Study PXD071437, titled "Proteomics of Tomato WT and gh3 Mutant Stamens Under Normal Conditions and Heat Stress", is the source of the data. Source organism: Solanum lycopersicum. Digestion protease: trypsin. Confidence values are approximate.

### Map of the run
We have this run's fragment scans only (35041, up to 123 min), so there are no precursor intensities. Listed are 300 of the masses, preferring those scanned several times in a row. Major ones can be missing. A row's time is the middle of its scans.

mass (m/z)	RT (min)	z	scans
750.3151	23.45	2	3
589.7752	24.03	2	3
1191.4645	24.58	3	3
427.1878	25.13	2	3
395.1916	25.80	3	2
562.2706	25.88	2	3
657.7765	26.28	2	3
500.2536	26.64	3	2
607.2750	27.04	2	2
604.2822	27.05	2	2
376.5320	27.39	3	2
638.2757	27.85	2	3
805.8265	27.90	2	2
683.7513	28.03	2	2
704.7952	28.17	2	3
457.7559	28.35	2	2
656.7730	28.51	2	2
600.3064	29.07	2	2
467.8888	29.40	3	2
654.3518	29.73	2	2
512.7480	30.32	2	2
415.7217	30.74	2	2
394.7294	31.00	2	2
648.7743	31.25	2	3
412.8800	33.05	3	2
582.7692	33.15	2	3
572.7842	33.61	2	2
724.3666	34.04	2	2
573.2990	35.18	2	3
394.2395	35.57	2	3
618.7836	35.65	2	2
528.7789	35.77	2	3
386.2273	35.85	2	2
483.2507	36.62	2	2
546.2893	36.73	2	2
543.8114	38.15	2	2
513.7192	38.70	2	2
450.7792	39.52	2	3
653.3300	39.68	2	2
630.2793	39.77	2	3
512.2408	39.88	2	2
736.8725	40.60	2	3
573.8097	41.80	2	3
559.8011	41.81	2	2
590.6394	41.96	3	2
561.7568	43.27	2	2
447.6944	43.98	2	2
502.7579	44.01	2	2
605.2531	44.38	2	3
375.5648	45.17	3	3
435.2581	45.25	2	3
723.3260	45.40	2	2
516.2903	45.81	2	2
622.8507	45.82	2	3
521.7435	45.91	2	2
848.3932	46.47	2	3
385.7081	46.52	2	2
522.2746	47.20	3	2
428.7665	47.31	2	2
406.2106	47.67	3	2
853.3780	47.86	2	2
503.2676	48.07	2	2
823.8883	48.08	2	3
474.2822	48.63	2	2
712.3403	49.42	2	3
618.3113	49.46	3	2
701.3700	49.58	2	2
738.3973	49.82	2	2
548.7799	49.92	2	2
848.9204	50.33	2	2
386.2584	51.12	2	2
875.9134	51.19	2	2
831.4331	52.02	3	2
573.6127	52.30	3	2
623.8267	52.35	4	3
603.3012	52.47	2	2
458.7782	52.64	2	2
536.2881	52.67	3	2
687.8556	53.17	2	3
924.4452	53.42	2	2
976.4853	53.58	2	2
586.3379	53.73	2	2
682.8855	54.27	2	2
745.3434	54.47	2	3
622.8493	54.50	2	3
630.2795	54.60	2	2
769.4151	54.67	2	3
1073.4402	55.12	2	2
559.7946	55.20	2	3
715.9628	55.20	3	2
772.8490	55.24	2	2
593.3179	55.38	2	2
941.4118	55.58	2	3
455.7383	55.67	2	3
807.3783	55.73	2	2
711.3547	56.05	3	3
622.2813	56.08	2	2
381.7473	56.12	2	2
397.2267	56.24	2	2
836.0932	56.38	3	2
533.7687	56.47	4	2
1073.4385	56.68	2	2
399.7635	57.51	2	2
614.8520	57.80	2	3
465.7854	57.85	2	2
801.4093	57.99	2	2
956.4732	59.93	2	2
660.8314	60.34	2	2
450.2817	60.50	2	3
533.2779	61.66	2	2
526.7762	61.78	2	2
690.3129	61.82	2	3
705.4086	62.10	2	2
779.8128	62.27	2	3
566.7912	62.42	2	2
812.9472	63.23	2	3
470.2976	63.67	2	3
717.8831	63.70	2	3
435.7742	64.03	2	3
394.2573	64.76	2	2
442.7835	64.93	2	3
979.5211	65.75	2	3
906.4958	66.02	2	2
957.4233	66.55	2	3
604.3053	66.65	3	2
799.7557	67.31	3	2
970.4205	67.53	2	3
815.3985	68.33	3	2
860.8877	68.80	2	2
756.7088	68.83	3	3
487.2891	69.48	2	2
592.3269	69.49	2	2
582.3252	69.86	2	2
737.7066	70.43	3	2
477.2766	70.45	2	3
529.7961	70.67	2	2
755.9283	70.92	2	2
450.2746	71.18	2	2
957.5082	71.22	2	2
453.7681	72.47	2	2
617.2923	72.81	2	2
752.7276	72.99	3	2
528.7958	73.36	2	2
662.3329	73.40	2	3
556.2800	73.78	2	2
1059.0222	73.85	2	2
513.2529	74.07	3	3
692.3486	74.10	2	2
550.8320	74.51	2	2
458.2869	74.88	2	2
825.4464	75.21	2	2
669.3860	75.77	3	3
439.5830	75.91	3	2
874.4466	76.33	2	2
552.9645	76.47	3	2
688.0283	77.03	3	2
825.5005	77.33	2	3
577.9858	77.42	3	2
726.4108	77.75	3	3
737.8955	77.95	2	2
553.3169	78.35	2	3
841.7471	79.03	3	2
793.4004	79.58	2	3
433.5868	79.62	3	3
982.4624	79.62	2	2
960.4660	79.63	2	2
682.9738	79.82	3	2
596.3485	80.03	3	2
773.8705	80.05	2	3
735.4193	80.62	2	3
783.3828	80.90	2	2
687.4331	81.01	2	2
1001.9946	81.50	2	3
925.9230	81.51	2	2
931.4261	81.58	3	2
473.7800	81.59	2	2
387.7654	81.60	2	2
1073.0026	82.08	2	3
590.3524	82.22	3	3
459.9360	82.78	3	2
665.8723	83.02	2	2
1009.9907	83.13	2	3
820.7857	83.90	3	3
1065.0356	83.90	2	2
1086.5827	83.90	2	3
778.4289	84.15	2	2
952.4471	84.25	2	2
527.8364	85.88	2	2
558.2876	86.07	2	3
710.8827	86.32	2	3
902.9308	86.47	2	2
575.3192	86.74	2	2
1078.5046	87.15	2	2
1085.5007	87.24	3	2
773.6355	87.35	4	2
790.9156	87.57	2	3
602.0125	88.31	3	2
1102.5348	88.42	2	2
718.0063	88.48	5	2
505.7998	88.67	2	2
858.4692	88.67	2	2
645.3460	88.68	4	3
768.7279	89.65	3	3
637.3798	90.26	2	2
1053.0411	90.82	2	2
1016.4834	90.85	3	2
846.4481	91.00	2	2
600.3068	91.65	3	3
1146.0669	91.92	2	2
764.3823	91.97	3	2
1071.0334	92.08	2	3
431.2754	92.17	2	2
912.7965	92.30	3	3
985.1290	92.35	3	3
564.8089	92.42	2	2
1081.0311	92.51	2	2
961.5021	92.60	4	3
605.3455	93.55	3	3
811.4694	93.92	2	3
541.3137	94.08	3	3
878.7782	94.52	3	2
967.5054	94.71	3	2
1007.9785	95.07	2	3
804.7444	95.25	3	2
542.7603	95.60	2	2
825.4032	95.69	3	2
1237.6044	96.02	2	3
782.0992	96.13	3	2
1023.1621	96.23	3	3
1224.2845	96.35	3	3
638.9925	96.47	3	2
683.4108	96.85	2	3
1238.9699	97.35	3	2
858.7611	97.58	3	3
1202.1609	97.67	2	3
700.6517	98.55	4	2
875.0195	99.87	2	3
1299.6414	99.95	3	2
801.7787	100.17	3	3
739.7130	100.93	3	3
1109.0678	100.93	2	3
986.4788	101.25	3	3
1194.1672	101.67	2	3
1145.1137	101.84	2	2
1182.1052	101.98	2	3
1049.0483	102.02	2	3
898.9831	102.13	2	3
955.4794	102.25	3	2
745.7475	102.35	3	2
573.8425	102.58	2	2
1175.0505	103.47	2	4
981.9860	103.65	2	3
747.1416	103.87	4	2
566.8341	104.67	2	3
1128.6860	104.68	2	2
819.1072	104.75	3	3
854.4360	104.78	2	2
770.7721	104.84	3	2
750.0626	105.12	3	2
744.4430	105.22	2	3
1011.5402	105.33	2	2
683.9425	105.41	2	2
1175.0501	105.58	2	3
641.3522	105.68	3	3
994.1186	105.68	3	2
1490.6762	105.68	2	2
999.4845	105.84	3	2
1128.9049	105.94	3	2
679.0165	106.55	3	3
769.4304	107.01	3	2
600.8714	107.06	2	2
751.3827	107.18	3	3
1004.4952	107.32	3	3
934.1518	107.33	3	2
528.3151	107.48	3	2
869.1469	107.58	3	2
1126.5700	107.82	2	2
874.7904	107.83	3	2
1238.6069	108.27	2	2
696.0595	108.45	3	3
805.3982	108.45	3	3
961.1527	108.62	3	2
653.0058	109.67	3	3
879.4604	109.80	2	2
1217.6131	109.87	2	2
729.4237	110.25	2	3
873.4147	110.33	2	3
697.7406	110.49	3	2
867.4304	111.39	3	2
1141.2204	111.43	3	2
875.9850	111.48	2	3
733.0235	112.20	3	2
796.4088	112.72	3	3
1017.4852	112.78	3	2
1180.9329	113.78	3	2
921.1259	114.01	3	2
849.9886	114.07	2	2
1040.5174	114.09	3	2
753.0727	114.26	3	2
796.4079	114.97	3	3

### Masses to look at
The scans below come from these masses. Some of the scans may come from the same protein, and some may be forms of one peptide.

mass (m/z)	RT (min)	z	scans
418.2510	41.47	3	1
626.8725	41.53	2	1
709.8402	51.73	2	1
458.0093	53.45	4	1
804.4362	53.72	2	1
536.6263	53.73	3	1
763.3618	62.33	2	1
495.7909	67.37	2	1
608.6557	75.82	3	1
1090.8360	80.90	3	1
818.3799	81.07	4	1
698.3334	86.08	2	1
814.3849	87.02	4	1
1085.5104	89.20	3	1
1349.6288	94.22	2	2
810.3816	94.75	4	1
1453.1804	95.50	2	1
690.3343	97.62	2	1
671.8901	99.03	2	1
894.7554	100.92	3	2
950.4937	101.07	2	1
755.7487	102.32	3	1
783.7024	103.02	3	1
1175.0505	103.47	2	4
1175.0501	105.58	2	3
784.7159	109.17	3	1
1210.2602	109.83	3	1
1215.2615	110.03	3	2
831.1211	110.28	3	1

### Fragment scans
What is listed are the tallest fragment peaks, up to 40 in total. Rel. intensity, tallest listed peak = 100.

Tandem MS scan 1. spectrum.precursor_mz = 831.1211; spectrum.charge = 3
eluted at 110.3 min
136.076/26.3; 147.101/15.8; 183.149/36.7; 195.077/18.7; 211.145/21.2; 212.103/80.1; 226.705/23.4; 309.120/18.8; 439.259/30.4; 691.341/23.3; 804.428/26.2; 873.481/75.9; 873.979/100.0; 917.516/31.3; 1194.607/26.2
Candidates:
1. NPNPIPIPLIDINYLIESDGRK | very likely
From: Water stress and hypersensitive response domain-containing protein (A0A3Q7J5Z0)
Peak assignments:
873.98,y15^2+ 13C
212.10,b2
873.48,y15^2+
183.15,int(PI-28)
917.52,y8
439.26,int(PLID)
136.08,Imm-Y
804.43,y7
1194.61,y10
691.34,y6
211.15,int(PI)
309.12,b3-17
195.08,b2-17

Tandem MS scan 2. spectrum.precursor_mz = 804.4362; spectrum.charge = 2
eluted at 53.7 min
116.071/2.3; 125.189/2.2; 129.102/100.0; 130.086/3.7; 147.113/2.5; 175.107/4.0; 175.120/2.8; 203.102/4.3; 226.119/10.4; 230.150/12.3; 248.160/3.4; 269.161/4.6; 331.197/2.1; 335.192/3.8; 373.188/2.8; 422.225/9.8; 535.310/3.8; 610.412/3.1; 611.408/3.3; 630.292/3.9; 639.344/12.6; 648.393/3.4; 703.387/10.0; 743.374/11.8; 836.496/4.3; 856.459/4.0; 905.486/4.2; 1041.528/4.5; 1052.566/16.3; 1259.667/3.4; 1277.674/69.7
Candidates:
1. TTKPQFQEIISSTK | near certain
From: ATP synthase subunit alpha, chloroplastic (atpA, Q2MIB5)
Peak assignments:
129.10,y1-18
1277.67,y11
1052.57,y9
639.34,y11^2+
230.15,y2-18
743.37,int(PQFQEI)
226.12,int(PQ)
703.39,b6
422.23,y4
203.10,b2
905.49,y8
175.11,a2
630.29,int(PQFQE)
335.19,y3
535.31,y5
130.09,y1-17
248.16,y2
648.39,y6
1259.67,y11-18
373.19,int(PQF)
147.11,y1
331.20,b3

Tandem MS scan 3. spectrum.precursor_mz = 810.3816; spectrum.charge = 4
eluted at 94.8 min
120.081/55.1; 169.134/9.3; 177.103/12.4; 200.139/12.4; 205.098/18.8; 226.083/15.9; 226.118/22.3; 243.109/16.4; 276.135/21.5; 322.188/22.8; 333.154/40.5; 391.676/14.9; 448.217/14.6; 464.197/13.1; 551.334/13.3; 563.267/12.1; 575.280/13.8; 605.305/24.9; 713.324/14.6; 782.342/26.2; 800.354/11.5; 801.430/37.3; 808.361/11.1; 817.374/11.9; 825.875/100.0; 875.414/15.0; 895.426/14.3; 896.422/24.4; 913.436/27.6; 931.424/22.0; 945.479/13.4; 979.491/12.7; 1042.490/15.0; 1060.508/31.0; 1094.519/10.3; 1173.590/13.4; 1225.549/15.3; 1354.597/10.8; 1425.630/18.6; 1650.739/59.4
Candidates:
1. NQGDINASLLMGFQVPQAEMDEFKNQADK | very likely
From: Threonine dehydratase 2 biosynthetic, chloroplastic (TD2, P25306)
Peak assignments:
825.88,y14^2+
1650.74,y14
120.08,Imm-F
333.15,int(GFQ)
913.44,b9
782.34,b8-18
896.42,b9-17
226.12,int(PQ)
276.14,int(FQ)
205.10,int(GF)
1425.63,y12
243.11,b2
226.08,b2-17
1225.55,y10
875.41,y15^2+
713.32,b7
895.43,b9-18
575.28,y5
464.20,int(MGFQ)
979.49,y8
177.10,int(GF-28)
817.37,y14-17^2+
800.35,b8
1354.60,y11
1094.52,y9

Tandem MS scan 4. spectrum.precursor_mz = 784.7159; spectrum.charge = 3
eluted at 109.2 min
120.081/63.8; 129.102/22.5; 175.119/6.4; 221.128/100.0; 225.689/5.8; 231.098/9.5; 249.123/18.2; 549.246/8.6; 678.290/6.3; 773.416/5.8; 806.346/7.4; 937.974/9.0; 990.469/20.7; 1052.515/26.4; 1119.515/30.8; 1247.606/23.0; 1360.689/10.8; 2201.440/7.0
Candidates:
1. TFTEEAEALLKEAIQEQMDR | very likely
From: ATP synthase subunit alpha, chloroplastic (atpA, Q2MIB5)
Peak assignments:
221.13,a2
120.08,Imm-F
1119.52,y9
1052.52,y18^2+
1247.61,y10
990.47,y8
249.12,b2
1360.69,y11
231.10,int(TE)
549.25,y4
806.35,y6
175.12,y1
678.29,y5

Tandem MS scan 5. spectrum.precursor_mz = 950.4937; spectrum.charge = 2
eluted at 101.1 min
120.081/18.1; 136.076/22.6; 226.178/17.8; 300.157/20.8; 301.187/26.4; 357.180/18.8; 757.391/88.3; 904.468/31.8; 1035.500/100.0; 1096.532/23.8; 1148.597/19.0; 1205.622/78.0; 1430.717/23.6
Candidates:
1. ALDLGPQGIMFPMIDGPK | very likely
From: HpcH/HpaI aldolase/citrate lyase domain-containing protein (A0A3Q7HLB9)
Peak assignments:
1035.50,y9
757.39,y7
1205.62,y11
904.47,y8
301.19,y3
1430.72,y13
300.16,b3
1148.60,y10
120.08,Imm-F

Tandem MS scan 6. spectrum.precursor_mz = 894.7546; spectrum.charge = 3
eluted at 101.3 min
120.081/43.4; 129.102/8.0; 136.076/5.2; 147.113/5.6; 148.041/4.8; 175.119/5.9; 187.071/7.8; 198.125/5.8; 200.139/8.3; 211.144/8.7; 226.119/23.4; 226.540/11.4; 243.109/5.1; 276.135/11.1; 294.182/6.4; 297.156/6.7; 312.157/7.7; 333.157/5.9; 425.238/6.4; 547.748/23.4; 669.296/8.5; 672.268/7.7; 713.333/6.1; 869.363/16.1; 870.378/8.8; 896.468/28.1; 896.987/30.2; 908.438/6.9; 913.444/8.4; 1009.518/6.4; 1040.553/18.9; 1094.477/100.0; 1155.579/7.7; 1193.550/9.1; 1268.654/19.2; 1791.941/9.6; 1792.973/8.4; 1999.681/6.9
Compared with scan 3, the neutral mass is about 556.26 Da lighter. Recurring here: scan 3's b2, b7 and b9. Moved by the same mass, divided by the ion's charge: that scan's y10 to 669.30 (y5 here), y12 to 869.36 (y7 here), y14 to 1094.48 (y9 here), y14^2+ to 547.75 (y9^2+ here).
Candidates:
1. NQGDINASLLMGFQVPQAEMDEFK | very likely
From: Threonine dehydratase 2 biosynthetic, chloroplastic (TD2, P25306)
Peak assignments:
1094.48,y9
120.08,Imm-F
226.12,int(PQ)
547.75,y9^2+
869.36,y7
276.14,int(FQ)
1193.55,y10
669.30,y5
913.44,b9
129.10,y1-18
672.27,int(PQAEMD)
297.16,int(PQA)
294.18,y2
713.33,b7
333.16,int(GFQ)
198.13,int(PQ-28)
147.11,y1
243.11,b2

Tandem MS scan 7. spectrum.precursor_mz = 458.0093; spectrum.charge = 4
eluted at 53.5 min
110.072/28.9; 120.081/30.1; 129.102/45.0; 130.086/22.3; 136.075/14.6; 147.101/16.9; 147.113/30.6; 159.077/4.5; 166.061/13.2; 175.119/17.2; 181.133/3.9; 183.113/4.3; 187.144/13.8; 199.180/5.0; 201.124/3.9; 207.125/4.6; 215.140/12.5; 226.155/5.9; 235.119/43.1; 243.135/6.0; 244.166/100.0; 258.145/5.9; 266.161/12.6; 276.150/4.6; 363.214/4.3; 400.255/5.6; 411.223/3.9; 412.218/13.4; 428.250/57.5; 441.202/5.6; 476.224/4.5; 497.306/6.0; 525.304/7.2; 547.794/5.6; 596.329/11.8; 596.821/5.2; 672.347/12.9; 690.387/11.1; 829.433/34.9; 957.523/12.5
Candidates:
1. KGEIPIPHKPDIDLEK | very likely
From: Water stress and hypersensitive response domain-containing protein (A0A3Q7J5Z0)
Peak assignments:
428.25,b4
129.10,y1-18
829.43,y7
147.11,y1
110.07,Imm-H
130.09,y1-17
957.52,y8
596.33,y10^2+
525.30,b5
497.31,a5
258.15,y2-18
400.26,a4
547.79,y9^2+
363.21,int(PHK)
411.22,b4-17

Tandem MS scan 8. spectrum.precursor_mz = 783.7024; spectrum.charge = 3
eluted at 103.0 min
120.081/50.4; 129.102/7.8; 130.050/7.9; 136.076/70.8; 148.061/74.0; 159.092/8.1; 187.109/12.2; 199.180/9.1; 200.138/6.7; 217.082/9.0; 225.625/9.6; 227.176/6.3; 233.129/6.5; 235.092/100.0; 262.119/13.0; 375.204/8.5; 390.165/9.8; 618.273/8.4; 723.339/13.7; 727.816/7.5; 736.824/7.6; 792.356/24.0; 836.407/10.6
Candidates:
1. LGYPYELDNYNEAFNLVVSE | toss-up
From: Threonine dehydratase 2 biosynthetic, chloroplastic (TD2, P25306), if the peptide is right
Peak assignments:
235.09,y2
148.06,y1
136.08,Imm-Y
120.08,Imm-F
723.34,b6
262.12,int(FN)
187.11,int(VS)
836.41,b7
390.17,int(PYE)
217.08,y2-18
375.20,int(FNL)
618.27,int(PYELD)
130.05,y1-18

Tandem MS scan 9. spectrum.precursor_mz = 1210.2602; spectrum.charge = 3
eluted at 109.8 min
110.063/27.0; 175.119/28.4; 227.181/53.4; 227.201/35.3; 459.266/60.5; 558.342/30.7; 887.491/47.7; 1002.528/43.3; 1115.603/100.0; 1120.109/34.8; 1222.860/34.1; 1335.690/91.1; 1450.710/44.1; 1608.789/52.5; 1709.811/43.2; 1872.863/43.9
Candidates:
1. QSQSAPLTVEEQIMTIYTGTN(deam)GYLDSLEVGQVR | very likely
From: ATP synthase subunit alpha, chloroplastic (atpA, Q2MIB5)
Peak assignments:
1115.60,y10
1335.69,y12
459.27,y4
1608.79,y15
887.49,y8
1450.71,y13
1872.86,y17
1002.53,y9
1709.81,y16
558.34,y5
175.12,y1

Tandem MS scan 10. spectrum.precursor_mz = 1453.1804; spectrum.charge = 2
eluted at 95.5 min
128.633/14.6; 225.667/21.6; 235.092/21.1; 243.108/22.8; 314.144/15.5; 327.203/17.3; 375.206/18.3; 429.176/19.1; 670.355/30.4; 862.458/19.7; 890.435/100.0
Candidates:
1. NQADKLGYPYELDNYNEAFNLVVSE | very likely
From: Threonine dehydratase 2 biosynthetic, chloroplastic (TD2, P25306)
Peak assignments:
890.44,b8
670.36,b6
243.11,b2
235.09,y2
429.18,b4
327.20,int(NLV)
314.14,b3

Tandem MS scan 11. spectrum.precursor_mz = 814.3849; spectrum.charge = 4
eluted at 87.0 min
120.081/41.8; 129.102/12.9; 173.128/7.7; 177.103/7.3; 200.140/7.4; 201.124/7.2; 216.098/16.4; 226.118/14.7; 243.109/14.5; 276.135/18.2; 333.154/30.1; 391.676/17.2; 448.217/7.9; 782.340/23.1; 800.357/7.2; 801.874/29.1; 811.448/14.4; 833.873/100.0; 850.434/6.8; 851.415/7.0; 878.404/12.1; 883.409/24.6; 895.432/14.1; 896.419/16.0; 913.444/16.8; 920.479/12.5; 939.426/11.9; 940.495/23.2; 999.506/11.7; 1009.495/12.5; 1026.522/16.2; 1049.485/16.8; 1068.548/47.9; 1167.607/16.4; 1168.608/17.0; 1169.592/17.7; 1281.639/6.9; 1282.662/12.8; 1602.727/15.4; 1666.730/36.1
Against scan 3, this peptide measures about 16.01 Da heavier. Recurring here: scan 3's b2, b8 and b9. Moved by the same mass, divided by the ion's charge: that scan's y14 to 1666.73, y14^2+ to 833.87, y15^2+ to 883.41.
Candidates:
1. NQGDINASLLMGFQVPQAEM(ox)DEFKNQADK | very likely
From: Threonine dehydratase 2 biosynthetic, chloroplastic (TD2, P25306)
Peak assignments:
833.87,y14^2+
120.08,Imm-F
1666.73,y14
333.15,int(GFQ)
801.87,y14-64^2+
883.41,y15^2+
782.34,b8-18
276.14,int(FQ)
1049.49,y18^2+
913.44,b9
1026.52,b10
896.42,b9-17
226.12,int(PQ)
243.11,b2
895.43,b9-18
129.10,y1-18
1009.50,b10-17
173.13,int(SL-28)
201.12,int(SL)
800.36,b8
850.43,y7

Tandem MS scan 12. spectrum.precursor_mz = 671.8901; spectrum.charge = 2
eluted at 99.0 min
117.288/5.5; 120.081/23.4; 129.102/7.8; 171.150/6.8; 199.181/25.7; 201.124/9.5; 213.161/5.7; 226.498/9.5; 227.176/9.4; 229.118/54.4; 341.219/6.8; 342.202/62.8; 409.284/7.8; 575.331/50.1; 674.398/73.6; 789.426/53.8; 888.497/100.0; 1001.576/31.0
Candidates:
1. IDLIVDVPVFGR | near certain
From: Water stress and hypersensitive response domain-containing protein (A0A3Q7J5Z0)
Peak assignments:
888.50,y8
674.40,y6
342.20,b3
229.12,b2
789.43,y7
575.33,y5
1001.58,y9
199.18,int(LI-28)
120.08,Imm-F
201.12,a2
227.18,int(LI)
213.16,int(IV)

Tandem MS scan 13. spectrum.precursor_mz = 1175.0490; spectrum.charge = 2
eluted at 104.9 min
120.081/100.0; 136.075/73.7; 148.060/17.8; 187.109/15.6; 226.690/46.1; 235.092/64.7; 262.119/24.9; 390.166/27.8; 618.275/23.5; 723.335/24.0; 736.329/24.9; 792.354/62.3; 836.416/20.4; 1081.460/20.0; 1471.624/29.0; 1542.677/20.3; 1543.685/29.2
Candidates:
1. LGYPYELDNYNEAFNLVVSE | very likely
From: Threonine dehydratase 2 biosynthetic, chloroplastic (TD2, P25306)
Peak assignments:
120.08,Imm-F
136.08,Imm-Y
235.09,y2
1543.69,b13 13C
1471.62,b12
390.17,int(PYE)
262.12,int(FN)
723.34,b6
618.28,int(PYELD)
836.42,b7
1542.68,b13
148.06,y1
187.11,int(VS)

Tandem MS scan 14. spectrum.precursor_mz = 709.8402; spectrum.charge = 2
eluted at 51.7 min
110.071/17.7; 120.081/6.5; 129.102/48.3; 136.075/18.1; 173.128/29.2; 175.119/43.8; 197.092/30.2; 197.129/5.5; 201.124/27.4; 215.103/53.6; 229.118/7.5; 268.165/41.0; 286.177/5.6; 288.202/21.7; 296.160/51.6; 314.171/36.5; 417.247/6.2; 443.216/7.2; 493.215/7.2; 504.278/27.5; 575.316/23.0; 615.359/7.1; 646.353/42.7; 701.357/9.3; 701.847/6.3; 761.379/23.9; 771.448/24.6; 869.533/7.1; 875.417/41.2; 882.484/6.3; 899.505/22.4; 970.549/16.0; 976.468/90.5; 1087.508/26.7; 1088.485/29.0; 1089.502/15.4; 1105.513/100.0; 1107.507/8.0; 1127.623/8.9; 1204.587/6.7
Candidates:
1. (ac)-ATVETNDAASELR | near certain
From: Peptidase S9 prolyl oligopeptidase catalytic domain-containing protein (A0A3Q7HPK5)
Peak assignments:
1105.51,y10
976.47,y9
215.10,b2
296.16,b3-18
175.12,y1
646.35,y6
875.42,y8
314.17,b3
197.09,b2-18
173.13,int(TV-28)
1088.49,y10-17
504.28,y4
201.12,int(TV)
1087.51,y10-18
761.38,y7
575.32,y5
288.20,y2
229.12,int(VE)
443.22,b4
1204.59,y11
417.25,y3
286.18,a3

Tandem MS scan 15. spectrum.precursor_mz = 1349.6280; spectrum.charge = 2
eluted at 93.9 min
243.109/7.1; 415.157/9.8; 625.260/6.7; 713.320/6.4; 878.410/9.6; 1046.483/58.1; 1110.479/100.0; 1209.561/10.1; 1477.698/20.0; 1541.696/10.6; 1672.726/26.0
Against scan 6, this peptide measures about 16.00 Da heavier. The peaks in common include scan 6's b2 and b7. Shifted by that mass: that scan's y9 to 1110.48.
Candidates:
1. NQGDINASLLMGFQVPQAEM(ox)DEFK | very likely
From: Threonine dehydratase 2 biosynthetic, chloroplastic (TD2, P25306)
Peak assignments:
1110.48,y9
1046.48,y9-64
1672.73,y14
1477.70,y13-64
1541.70,y13
415.16,b4
243.11,b2
625.26,b6-17
713.32,b7

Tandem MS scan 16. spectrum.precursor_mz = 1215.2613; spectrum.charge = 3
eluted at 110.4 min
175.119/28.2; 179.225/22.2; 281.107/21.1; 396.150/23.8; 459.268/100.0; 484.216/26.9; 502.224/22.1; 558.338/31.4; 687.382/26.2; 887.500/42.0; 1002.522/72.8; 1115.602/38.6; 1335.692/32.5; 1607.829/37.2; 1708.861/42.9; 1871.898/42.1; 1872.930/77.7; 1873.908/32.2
Compared with scan 9, the neutral mass is about 15.00 Da heavier. Shared peaks include scan 9's y1, y4, y5, y8, y9, y10 and y12.
Candidates:
1. QSQSAPLTVEEQIM(ox)TIYTGTNGYLDSLEVGQVR | very likely
From: ATP synthase subunit alpha, chloroplastic (atpA, Q2MIB5)
Peak assignments:
459.27,y4
1002.52,y9
1708.86,y16
1871.90,y17
887.50,y8
1115.60,y10
1607.83,y15
1335.69,y12
558.34,y5
175.12,y1
484.22,b5-18
687.38,y6
502.22,b5

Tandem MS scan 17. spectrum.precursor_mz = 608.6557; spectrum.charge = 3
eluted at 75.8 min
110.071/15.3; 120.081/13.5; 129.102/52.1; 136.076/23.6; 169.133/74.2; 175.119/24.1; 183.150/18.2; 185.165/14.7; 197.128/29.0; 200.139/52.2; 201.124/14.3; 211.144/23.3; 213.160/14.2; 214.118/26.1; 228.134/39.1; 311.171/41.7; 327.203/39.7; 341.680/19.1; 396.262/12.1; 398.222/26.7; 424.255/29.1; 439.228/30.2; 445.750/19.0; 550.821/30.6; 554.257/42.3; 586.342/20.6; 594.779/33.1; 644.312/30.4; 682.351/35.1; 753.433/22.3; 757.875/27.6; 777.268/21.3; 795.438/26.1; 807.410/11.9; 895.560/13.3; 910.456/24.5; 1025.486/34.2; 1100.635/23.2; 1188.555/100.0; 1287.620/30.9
Candidates:
1. IPVNLVYDDIKDTYR | near certain
From: Water stress and hypersensitive response domain-containing protein (A0A3Q7J5Z0)
Peak assignments:
1188.56,y9
169.13,int(PV-28)
200.14,int(NL-28)
554.26,y4
311.17,int(PVN)
327.20,int(VNL)
228.13,int(NL)
682.35,y5
1025.49,y8
594.78,y9^2+
1287.62,y10
644.31,y10^2+
439.23,y3
424.26,b4
197.13,int(PV)
757.88,y12^2+
398.22,y6^2+
795.44,y6
214.12,int(VN)
910.46,y7
175.12,y1
136.08,Imm-Y
211.14,b2
341.68,y5^2+
183.15,a2
185.17,int(LV-28)
213.16,int(LV)
396.26,a4
807.41,y13^2+

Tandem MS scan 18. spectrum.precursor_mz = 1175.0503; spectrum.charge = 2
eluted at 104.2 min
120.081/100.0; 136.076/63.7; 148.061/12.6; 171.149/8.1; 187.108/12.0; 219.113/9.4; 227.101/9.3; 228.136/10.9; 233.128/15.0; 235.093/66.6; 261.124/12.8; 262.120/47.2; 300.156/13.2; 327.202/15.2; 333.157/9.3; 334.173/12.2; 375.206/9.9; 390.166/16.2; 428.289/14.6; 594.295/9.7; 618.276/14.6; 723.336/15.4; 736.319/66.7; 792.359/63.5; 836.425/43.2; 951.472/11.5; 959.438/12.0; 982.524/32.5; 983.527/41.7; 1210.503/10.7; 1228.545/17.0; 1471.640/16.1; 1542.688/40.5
Same precursor as scan 13. Shared peaks include that scan's b6, b7, b12, b13, y1 and y2.
Candidates:
1. LGYPYELDNYNEAFNLVVSE | very likely
From: Threonine dehydratase 2 biosynthetic, chloroplastic (TD2, P25306)
Peak assignments:
120.08,Imm-F
235.09,y2
136.08,Imm-Y
262.12,int(FN)
836.43,b7
1542.69,b13
1228.55,b10
390.17,int(PYE)
1471.64,b12
723.34,b6
327.20,int(NLV)
233.13,int(YP-28)
618.28,int(PYELD)
261.12,int(YP)
148.06,y1
334.17,b3
187.11,int(VS)
228.14,int(NL)
375.21,int(FNL)
594.30,b5
219.11,int(AF)
333.16,int(AFN)

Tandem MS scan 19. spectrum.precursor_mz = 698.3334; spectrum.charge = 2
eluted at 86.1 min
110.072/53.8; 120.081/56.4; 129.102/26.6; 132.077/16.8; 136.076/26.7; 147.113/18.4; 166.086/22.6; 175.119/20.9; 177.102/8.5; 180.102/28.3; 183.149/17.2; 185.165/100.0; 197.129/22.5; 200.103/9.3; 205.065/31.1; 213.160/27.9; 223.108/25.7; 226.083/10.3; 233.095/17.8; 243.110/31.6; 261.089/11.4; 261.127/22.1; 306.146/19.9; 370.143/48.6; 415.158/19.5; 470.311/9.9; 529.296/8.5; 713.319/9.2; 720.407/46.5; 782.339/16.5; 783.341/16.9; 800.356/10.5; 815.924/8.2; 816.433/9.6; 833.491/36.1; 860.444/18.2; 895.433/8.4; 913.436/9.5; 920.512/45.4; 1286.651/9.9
Against scan 15, the neutral mass is about 1302.59 Da lighter. Recurring here: that scan's b2, b4 and b7. Shifted by that mass: scan 15's y14 to 370.14 (y3 here).
Candidates:
1. NQGDINASLLM(ox)GF | near certain
From: Threonine dehydratase 2 biosynthetic, chloroplastic (TD2, P25306)
Peak assignments:
120.08,Imm-F
370.14,y3
243.11,b2
223.11,y2
166.09,y1
306.15,y3-64
415.16,b4
782.34,b8-18
800.36,b8
226.08,b2-17
913.44,b9
713.32,b7
895.43,b9-18

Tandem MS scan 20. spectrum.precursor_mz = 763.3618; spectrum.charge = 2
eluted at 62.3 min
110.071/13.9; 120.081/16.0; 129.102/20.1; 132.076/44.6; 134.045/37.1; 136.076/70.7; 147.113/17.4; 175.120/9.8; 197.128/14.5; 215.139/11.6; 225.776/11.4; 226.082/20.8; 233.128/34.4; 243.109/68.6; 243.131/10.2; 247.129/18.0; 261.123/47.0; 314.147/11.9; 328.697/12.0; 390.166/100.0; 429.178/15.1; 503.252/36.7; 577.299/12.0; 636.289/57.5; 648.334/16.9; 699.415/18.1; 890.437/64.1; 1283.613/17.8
Compared with scan 10, this peptide measures about 1379.64 Da lighter. The peaks in common include scan 10's b2, b3, b4 and b8.
Candidates:
1. NQADKLGYPYELD | near certain
From: Threonine dehydratase 2 biosynthetic, chloroplastic (TD2, P25306)
Peak assignments:
390.17,int(PYE)
136.08,Imm-Y
243.11,b2
890.44,b8
636.29,y5
261.12,int(YP)
134.05,y1
503.25,int(PYEL)
233.13,int(YP-28)
226.08,b2-17
247.13,y2
1283.61,y11
429.18,b4
314.15,b3

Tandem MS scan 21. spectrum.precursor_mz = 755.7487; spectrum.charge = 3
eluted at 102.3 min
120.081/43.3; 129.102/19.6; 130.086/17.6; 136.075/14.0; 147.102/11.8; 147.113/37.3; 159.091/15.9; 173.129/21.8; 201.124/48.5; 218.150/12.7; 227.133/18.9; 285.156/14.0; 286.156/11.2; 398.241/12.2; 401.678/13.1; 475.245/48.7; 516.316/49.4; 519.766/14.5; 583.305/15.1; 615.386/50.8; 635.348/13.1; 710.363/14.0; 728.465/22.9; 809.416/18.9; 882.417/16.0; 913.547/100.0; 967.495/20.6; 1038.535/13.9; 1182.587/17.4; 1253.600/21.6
Candidates:
1. KGDYVFVSAASGAVGQLVGQLAK | near certain
From: Enoyl reductase (ER) domain-containing protein (LOC101262011, A0A3Q7GLC2)
Peak assignments:
913.55,y9
615.39,y6
516.32,y5
475.25,b9-18^2+
201.12,y2-17
120.08,Imm-F
147.11,y1
728.47,y7
1253.60,b13
967.50,b9
129.10,y1-18
809.42,b7
130.09,y1-17
1182.59,b12
519.77,b10^2+
285.16,int(VGQ)
136.08,Imm-Y
710.36,b6
1038.54,b10
218.15,y2
398.24,int(VGQL)

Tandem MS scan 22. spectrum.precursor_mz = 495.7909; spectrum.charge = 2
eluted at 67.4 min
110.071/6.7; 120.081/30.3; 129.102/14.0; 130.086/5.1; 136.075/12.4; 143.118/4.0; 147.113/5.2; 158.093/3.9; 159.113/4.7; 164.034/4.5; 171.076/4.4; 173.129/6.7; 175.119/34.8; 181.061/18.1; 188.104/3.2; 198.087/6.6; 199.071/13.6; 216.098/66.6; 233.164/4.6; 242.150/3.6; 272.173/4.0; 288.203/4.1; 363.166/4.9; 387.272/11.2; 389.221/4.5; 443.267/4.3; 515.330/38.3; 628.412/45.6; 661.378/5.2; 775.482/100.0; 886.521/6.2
Candidates:
1. SQFLQVLR | near certain
From: Peptidase S9 prolyl oligopeptidase catalytic domain-containing protein (A0A3Q7HPK5)
Peak assignments:
775.48,y6
216.10,b2
628.41,y5
515.33,y4
175.12,y1
120.08,Imm-F
199.07,b2-17
387.27,y3
198.09,b2-18
886.52,y7-17
363.17,b3
389.22,int(QFL)
288.20,y2
158.09,y1-17
242.15,int(LQ)
188.10,a2

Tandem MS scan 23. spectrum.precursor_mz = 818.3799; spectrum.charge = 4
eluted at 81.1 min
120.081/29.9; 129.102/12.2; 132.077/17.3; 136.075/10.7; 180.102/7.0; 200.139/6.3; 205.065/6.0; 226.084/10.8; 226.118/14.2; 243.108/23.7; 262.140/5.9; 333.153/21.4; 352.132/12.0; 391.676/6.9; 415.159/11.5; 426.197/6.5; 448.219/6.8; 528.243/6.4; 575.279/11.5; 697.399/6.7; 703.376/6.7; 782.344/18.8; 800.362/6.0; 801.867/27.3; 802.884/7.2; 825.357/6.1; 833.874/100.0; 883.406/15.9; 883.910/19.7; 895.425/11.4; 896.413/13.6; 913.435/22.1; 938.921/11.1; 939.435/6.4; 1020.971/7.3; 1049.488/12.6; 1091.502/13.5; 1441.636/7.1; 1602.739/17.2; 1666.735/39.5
Compared with scan 11, this peptide measures about 15.98 Da heavier. Recurring here: scan 11's b2, b8, b9, y14, y14^2+, y15^2+ and y18^2+.
Candidates:
1. NQGDINASLLM(ox)GFQVPQAEM(ox)DEFKNQADK | very likely
From: Threonine dehydratase 2 biosynthetic, chloroplastic (TD2, P25306)
Peak assignments:
833.87,y14^2+
1666.74,y14
120.08,Imm-F
243.11,b2
913.44,b9
883.91,y15^2+ 13C
782.34,b8-18
1602.74,y14-64
883.41,y15^2+
226.12,int(PQ)
896.41,b9-17
1049.49,y18^2+
129.10,y1-18
352.13,int(M(ox)GF)
575.28,y5
415.16,b4
895.43,b9-18
938.92,y16-17^2+
226.08,b2-17
1020.97,y17^2+
1441.64,y12
703.38,y6
426.20,int(PQAE)
528.24,b5
825.36,y14-17^2+
800.36,b8
205.07,int(M(ox)G)
262.14,y2

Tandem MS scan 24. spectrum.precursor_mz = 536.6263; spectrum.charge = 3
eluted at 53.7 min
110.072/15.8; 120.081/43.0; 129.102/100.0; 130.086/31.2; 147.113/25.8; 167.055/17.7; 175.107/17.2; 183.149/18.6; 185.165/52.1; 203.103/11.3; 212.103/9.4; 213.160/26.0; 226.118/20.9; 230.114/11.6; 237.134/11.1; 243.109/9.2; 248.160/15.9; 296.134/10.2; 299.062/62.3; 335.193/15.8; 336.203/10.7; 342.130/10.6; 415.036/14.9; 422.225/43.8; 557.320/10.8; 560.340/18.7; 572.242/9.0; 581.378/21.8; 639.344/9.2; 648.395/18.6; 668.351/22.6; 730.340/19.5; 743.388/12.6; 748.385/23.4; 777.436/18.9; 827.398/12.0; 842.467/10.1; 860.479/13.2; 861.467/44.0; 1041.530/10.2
The same neutral mass as scan 2, in a different charge state and at about the same time. Recurring here: scan 2's b2, y1, y2, y3, y4, y6 and y11^2+.
Candidates:
1. TTKPQFQEIISSTK | near certain
From: ATP synthase subunit alpha, chloroplastic (atpA, Q2MIB5)
Peak assignments:
129.10,y1-18
422.23,y4
120.08,Imm-F
130.09,y1-17
147.11,y1
777.44,y7
648.40,y6
175.11,a2
248.16,y2
335.19,y3
203.10,b2
639.34,y11^2+

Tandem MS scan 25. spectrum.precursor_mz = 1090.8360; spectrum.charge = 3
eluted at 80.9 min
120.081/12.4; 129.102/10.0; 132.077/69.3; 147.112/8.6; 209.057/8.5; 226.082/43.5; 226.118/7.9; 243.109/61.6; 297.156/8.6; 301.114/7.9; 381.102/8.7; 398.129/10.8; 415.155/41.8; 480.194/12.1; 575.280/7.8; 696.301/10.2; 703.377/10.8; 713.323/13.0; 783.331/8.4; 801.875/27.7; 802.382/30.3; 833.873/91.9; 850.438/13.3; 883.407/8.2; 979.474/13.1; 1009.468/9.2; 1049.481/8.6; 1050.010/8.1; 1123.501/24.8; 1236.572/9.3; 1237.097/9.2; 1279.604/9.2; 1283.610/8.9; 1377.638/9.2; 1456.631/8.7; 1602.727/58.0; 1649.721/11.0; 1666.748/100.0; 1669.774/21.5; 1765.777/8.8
The same neutral mass as scan 23, at another charge and at about the same time. Recurring here: scan 23's b2, b4, y5, y6, y14, y14^2+, y15^2+ and y18^2+.
Candidates:
1. NQGDINASLLM(ox)GFQVPQAEM(ox)DEFKNQADK | very likely
From: Threonine dehydratase 2 biosynthetic, chloroplastic (TD2, P25306)
Peak assignments:
1666.75,y14
833.87,y14^2+
243.11,b2
226.08,b2-17
415.16,b4
802.38,y14-64^2+ 13C
801.88,y14-64^2+
850.44,y7
979.47,y8
713.32,b7
120.08,Imm-F
480.19,int(M(ox)GFQ)
1649.72,y14-17
398.13,b4-17
703.38,y6
696.30,b7-17
129.10,y1-18
1377.64,b13
1279.60,y22^2+
1765.78,y15
1049.48,y18^2+
147.11,y1
297.16,int(PQA)
783.33,b8-17
883.41,y15^2+
301.11,int(QGD)
226.12,int(PQ)
575.28,y5

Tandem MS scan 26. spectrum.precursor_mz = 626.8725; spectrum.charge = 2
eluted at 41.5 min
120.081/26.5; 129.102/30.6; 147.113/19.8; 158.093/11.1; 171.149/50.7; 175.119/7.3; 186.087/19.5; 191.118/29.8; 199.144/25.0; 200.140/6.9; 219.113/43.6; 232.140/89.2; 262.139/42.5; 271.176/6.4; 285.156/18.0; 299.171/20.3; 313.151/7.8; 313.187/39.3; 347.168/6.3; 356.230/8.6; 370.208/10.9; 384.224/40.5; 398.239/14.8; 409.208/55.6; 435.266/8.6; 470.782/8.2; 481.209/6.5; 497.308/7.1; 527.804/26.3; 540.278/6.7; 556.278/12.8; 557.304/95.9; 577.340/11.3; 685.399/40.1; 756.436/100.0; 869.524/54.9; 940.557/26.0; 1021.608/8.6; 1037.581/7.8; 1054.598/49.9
Candidates:
1. VVNALAKPIDGR | near certain
From: ATP synthase subunit alpha, chloroplastic (atpA, Q2MIB5)
Peak assignments:
756.44,y7
557.30,y5
232.14,y2
869.52,y8
171.15,a2
1054.60,y10
384.22,b4
685.40,y6
313.19,b3
527.80,y10^2+
940.56,y9
199.14,b2
299.17,int(NAL)
186.09,int(NA)
285.16,int(VNA)
398.24,int(VNAL)
577.34,y11^2+
158.09,y1-17
370.21,y7-17^2+
435.27,y8^2+
1021.61,b10
356.23,a4
470.78,y9^2+
1037.58,y10-17
175.12,y1
497.31,b5
200.14,int(AK)
540.28,y5-17
347.17,y3

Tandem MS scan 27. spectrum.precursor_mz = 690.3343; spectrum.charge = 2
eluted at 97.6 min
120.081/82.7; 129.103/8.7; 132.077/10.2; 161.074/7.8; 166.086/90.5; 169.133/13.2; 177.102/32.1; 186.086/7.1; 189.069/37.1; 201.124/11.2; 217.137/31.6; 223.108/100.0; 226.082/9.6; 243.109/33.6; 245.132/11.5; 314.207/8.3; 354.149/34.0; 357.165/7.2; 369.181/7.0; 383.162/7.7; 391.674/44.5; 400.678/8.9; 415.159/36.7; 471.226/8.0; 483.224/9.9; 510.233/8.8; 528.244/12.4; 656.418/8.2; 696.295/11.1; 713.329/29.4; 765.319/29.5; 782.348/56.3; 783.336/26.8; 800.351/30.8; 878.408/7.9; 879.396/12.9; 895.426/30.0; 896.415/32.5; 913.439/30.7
Relative to scan 19, this peptide measures about 16.00 Da lighter. Recurring here: scan 19's b2, b4, b7, b8, b9, y1 and y2. Moved by the same mass: scan 19's y3 to 354.15.
Candidates:
1. NQGDINASLLMGF | near certain
From: Threonine dehydratase 2 biosynthetic, chloroplastic (TD2, P25306)
Peak assignments:
223.11,y2
166.09,y1
120.08,Imm-F
782.35,b8-18
189.07,int(MG)
415.16,b4
354.15,y3
243.11,b2
896.42,b9-17
217.14,int(LM-28)
800.35,b8
913.44,b9
895.43,b9-18
713.33,b7
783.34,b8-17
528.24,b5
245.13,int(LM)
201.12,int(SL)
696.30,b7-17
226.08,b2-17
510.23,b5-18
314.21,int(SLL)
161.07,int(MG-28)

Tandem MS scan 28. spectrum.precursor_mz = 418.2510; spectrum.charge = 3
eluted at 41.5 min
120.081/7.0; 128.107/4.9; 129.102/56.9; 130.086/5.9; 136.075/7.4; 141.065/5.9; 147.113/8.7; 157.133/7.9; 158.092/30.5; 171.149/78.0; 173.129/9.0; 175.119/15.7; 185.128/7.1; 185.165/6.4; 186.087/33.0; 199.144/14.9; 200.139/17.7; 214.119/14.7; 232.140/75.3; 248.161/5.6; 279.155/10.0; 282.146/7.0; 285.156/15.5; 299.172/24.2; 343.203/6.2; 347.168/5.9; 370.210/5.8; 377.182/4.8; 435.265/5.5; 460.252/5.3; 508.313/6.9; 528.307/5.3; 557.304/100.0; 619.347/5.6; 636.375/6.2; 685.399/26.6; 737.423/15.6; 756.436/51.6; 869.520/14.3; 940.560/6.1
The same neutral mass as scan 26, in a different charge state and at about the same time. Recurring here: that scan's y2, y3, y5, y6, y7, y8, y8^2+ and y9.
Candidates:
1. VVNALAKPIDGR | near certain
From: ATP synthase subunit alpha, chloroplastic (atpA, Q2MIB5)
Peak assignments:
557.30,y5
171.15,a2
232.14,y2
756.44,y7
186.09,int(NA)
158.09,y1-17
685.40,y6
299.17,int(NAL)
200.14,int(AK)
175.12,y1
285.16,int(VNA)
199.14,b2
214.12,int(VN)
869.52,y8
279.16,y5^2+
157.13,int(AL-28)
185.13,int(AL)
343.20,y6^2+
940.56,y9
347.17,y3
370.21,y7-17^2+
435.27,y8^2+
460.25,y4

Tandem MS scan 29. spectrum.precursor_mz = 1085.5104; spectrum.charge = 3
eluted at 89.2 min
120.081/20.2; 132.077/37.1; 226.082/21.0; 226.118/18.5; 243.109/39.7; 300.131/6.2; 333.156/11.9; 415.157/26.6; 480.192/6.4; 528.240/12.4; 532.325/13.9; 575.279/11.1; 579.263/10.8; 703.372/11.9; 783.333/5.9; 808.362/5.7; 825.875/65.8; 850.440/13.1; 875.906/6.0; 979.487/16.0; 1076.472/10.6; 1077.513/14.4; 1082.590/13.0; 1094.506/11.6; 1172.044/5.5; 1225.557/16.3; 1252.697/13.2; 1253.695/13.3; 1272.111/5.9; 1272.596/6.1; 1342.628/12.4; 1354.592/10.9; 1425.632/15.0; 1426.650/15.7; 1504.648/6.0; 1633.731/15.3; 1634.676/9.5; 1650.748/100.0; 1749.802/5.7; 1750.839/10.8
Compared with scan 25, this peptide measures about 15.98 Da lighter. Shared peaks include scan 25's b2, b4, y5, y6, y7 and y8. Moved by the same mass, divided by the ion's charge: that scan's y14 to 1650.75, y14^2+ to 825.88, y15 to 1749.80.
Candidates:
1. NQGDINASLLM(ox)GFQVPQAEMDEFKNQADK | near certain
From: Threonine dehydratase 2 biosynthetic, chloroplastic (TD2, P25306)
Peak assignments:
1650.75,y14
825.88,y14^2+
243.11,b2
415.16,b4
226.08,b2-17
120.08,Imm-F
226.12,int(PQ)
1225.56,y10
979.49,y8
1633.73,y14-17
1425.63,y12
850.44,y7
528.24,b5
333.16,int(GFQ)
703.37,y6
1094.51,y9
575.28,y5
1354.59,y11
480.19,int(M(ox)GFQ)
300.13,b3
783.33,b8-17
1749.80,y15

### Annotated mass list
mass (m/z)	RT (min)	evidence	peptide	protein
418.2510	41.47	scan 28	VVNALAKPIDGR	atpA
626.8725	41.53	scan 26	VVNALAKPIDGR	atpA
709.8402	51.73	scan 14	(ac)-ATVETNDAASELR	Peptidase S9 prolyl oligopeptidase catalytic domain-containing protein (A0A3Q7HPK5)
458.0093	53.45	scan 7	KGEIPIPHKPDIDLEK	Water stress and hypersensitive response domain-containing protein (A0A3Q7J5Z0)
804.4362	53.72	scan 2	TTKPQFQEIISSTK	atpA
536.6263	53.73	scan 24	TTKPQFQEIISSTK	atpA
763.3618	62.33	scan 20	NQADKLGYPYELD	TD2
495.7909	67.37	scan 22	SQFLQVLR	Peptidase S9 prolyl oligopeptidase catalytic domain-containing protein (A0A3Q7HPK5)
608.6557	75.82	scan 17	IPVNLVYDDIKDTYR	Water stress and hypersensitive response domain-containing protein (A0A3Q7J5Z0)
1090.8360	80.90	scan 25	NQGDINASLLM(ox)GFQVPQAEM(ox)DEFKNQADK	TD2
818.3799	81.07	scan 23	NQGDINASLLM(ox)GFQVPQAEM(ox)DEFKNQADK	TD2
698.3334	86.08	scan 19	NQGDINASLLM(ox)GF	TD2
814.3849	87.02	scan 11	NQGDINASLLMGFQVPQAEM(ox)DEFKNQADK	TD2
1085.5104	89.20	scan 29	NQGDINASLLM(ox)GFQVPQAEMDEFKNQADK	TD2
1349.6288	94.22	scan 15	NQGDINASLLMGFQVPQAEM(ox)DEFK	TD2
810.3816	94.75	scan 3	NQGDINASLLMGFQVPQAEMDEFKNQADK	TD2
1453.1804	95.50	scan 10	NQADKLGYPYELDNYNEAFNLVVSE	TD2
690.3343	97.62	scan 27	NQGDINASLLMGF	TD2
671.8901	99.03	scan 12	IDLIVDVPVFGR	Water stress and hypersensitive response domain-containing protein (A0A3Q7J5Z0)
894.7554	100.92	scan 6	NQGDINASLLMGFQVPQAEMDEFK	TD2
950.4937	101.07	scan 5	ALDLGPQGIMFPMIDGPK	HpcH/HpaI aldolase/citrate lyase domain-containing protein (A0A3Q7HLB9)
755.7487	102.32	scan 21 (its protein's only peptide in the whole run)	KGDYVFVSAASGAVGQLVGQLAK	Enoyl reductase (ER) domain-containing protein (A0A3Q7GLC2) (rests on one peptide)
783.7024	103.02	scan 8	LGYPYELDNYNEAFNLVVSE (uncertain)	TD2, if the peptide is right
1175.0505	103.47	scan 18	LGYPYELDNYNEAFNLVVSE	TD2
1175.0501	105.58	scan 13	LGYPYELDNYNEAFNLVVSE	TD2
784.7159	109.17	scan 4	TFTEEAEALLKEAIQEQMDR	atpA
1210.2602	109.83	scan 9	QSQSAPLTVEEQIMTIYTGTN(deam)GYLDSLEVGQVR	atpA
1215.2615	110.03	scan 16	QSQSAPLTVEEQIM(ox)TIYTGTNGYLDSLEVGQVR	atpA
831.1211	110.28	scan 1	NPNPIPIPLIDINYLIESDGRK	Water stress and hypersensitive response domain-containing protein (A0A3Q7J5Z0)

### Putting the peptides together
- Scans 1, 7, 12 and 17: 4 peptides of Water stress and hypersensitive response domain-containing protein (A0A3Q7J5Z0). These scans cover residues 81-102, 124-138, 152-163 and 171-186 of its 293 residues.
- Scans 2, 4, 9, 16, 24, 26 and 28: 4 peptides of ATP synthase subunit alpha, chloroplastic (atpA, Q2MIB5). These scans cover residues 108-119, 423-455 and 467-500 of its 507 residues.
- Scans 3, 6, 10, 11, 13, 15, 18, 19, 20, 23, 25, 27 and 29: 6 peptides of Threonine dehydratase 2 biosynthetic, chloroplastic (TD2, P25306). These scans cover residues 547-595 of its 595 residues. Scan 8 may belong here too.
- Scans 14 and 22: 2 peptides of Peptidase S9 prolyl oligopeptidase catalytic domain-containing protein (A0A3Q7HPK5). These scans cover residues 2-22 of its 360 residues.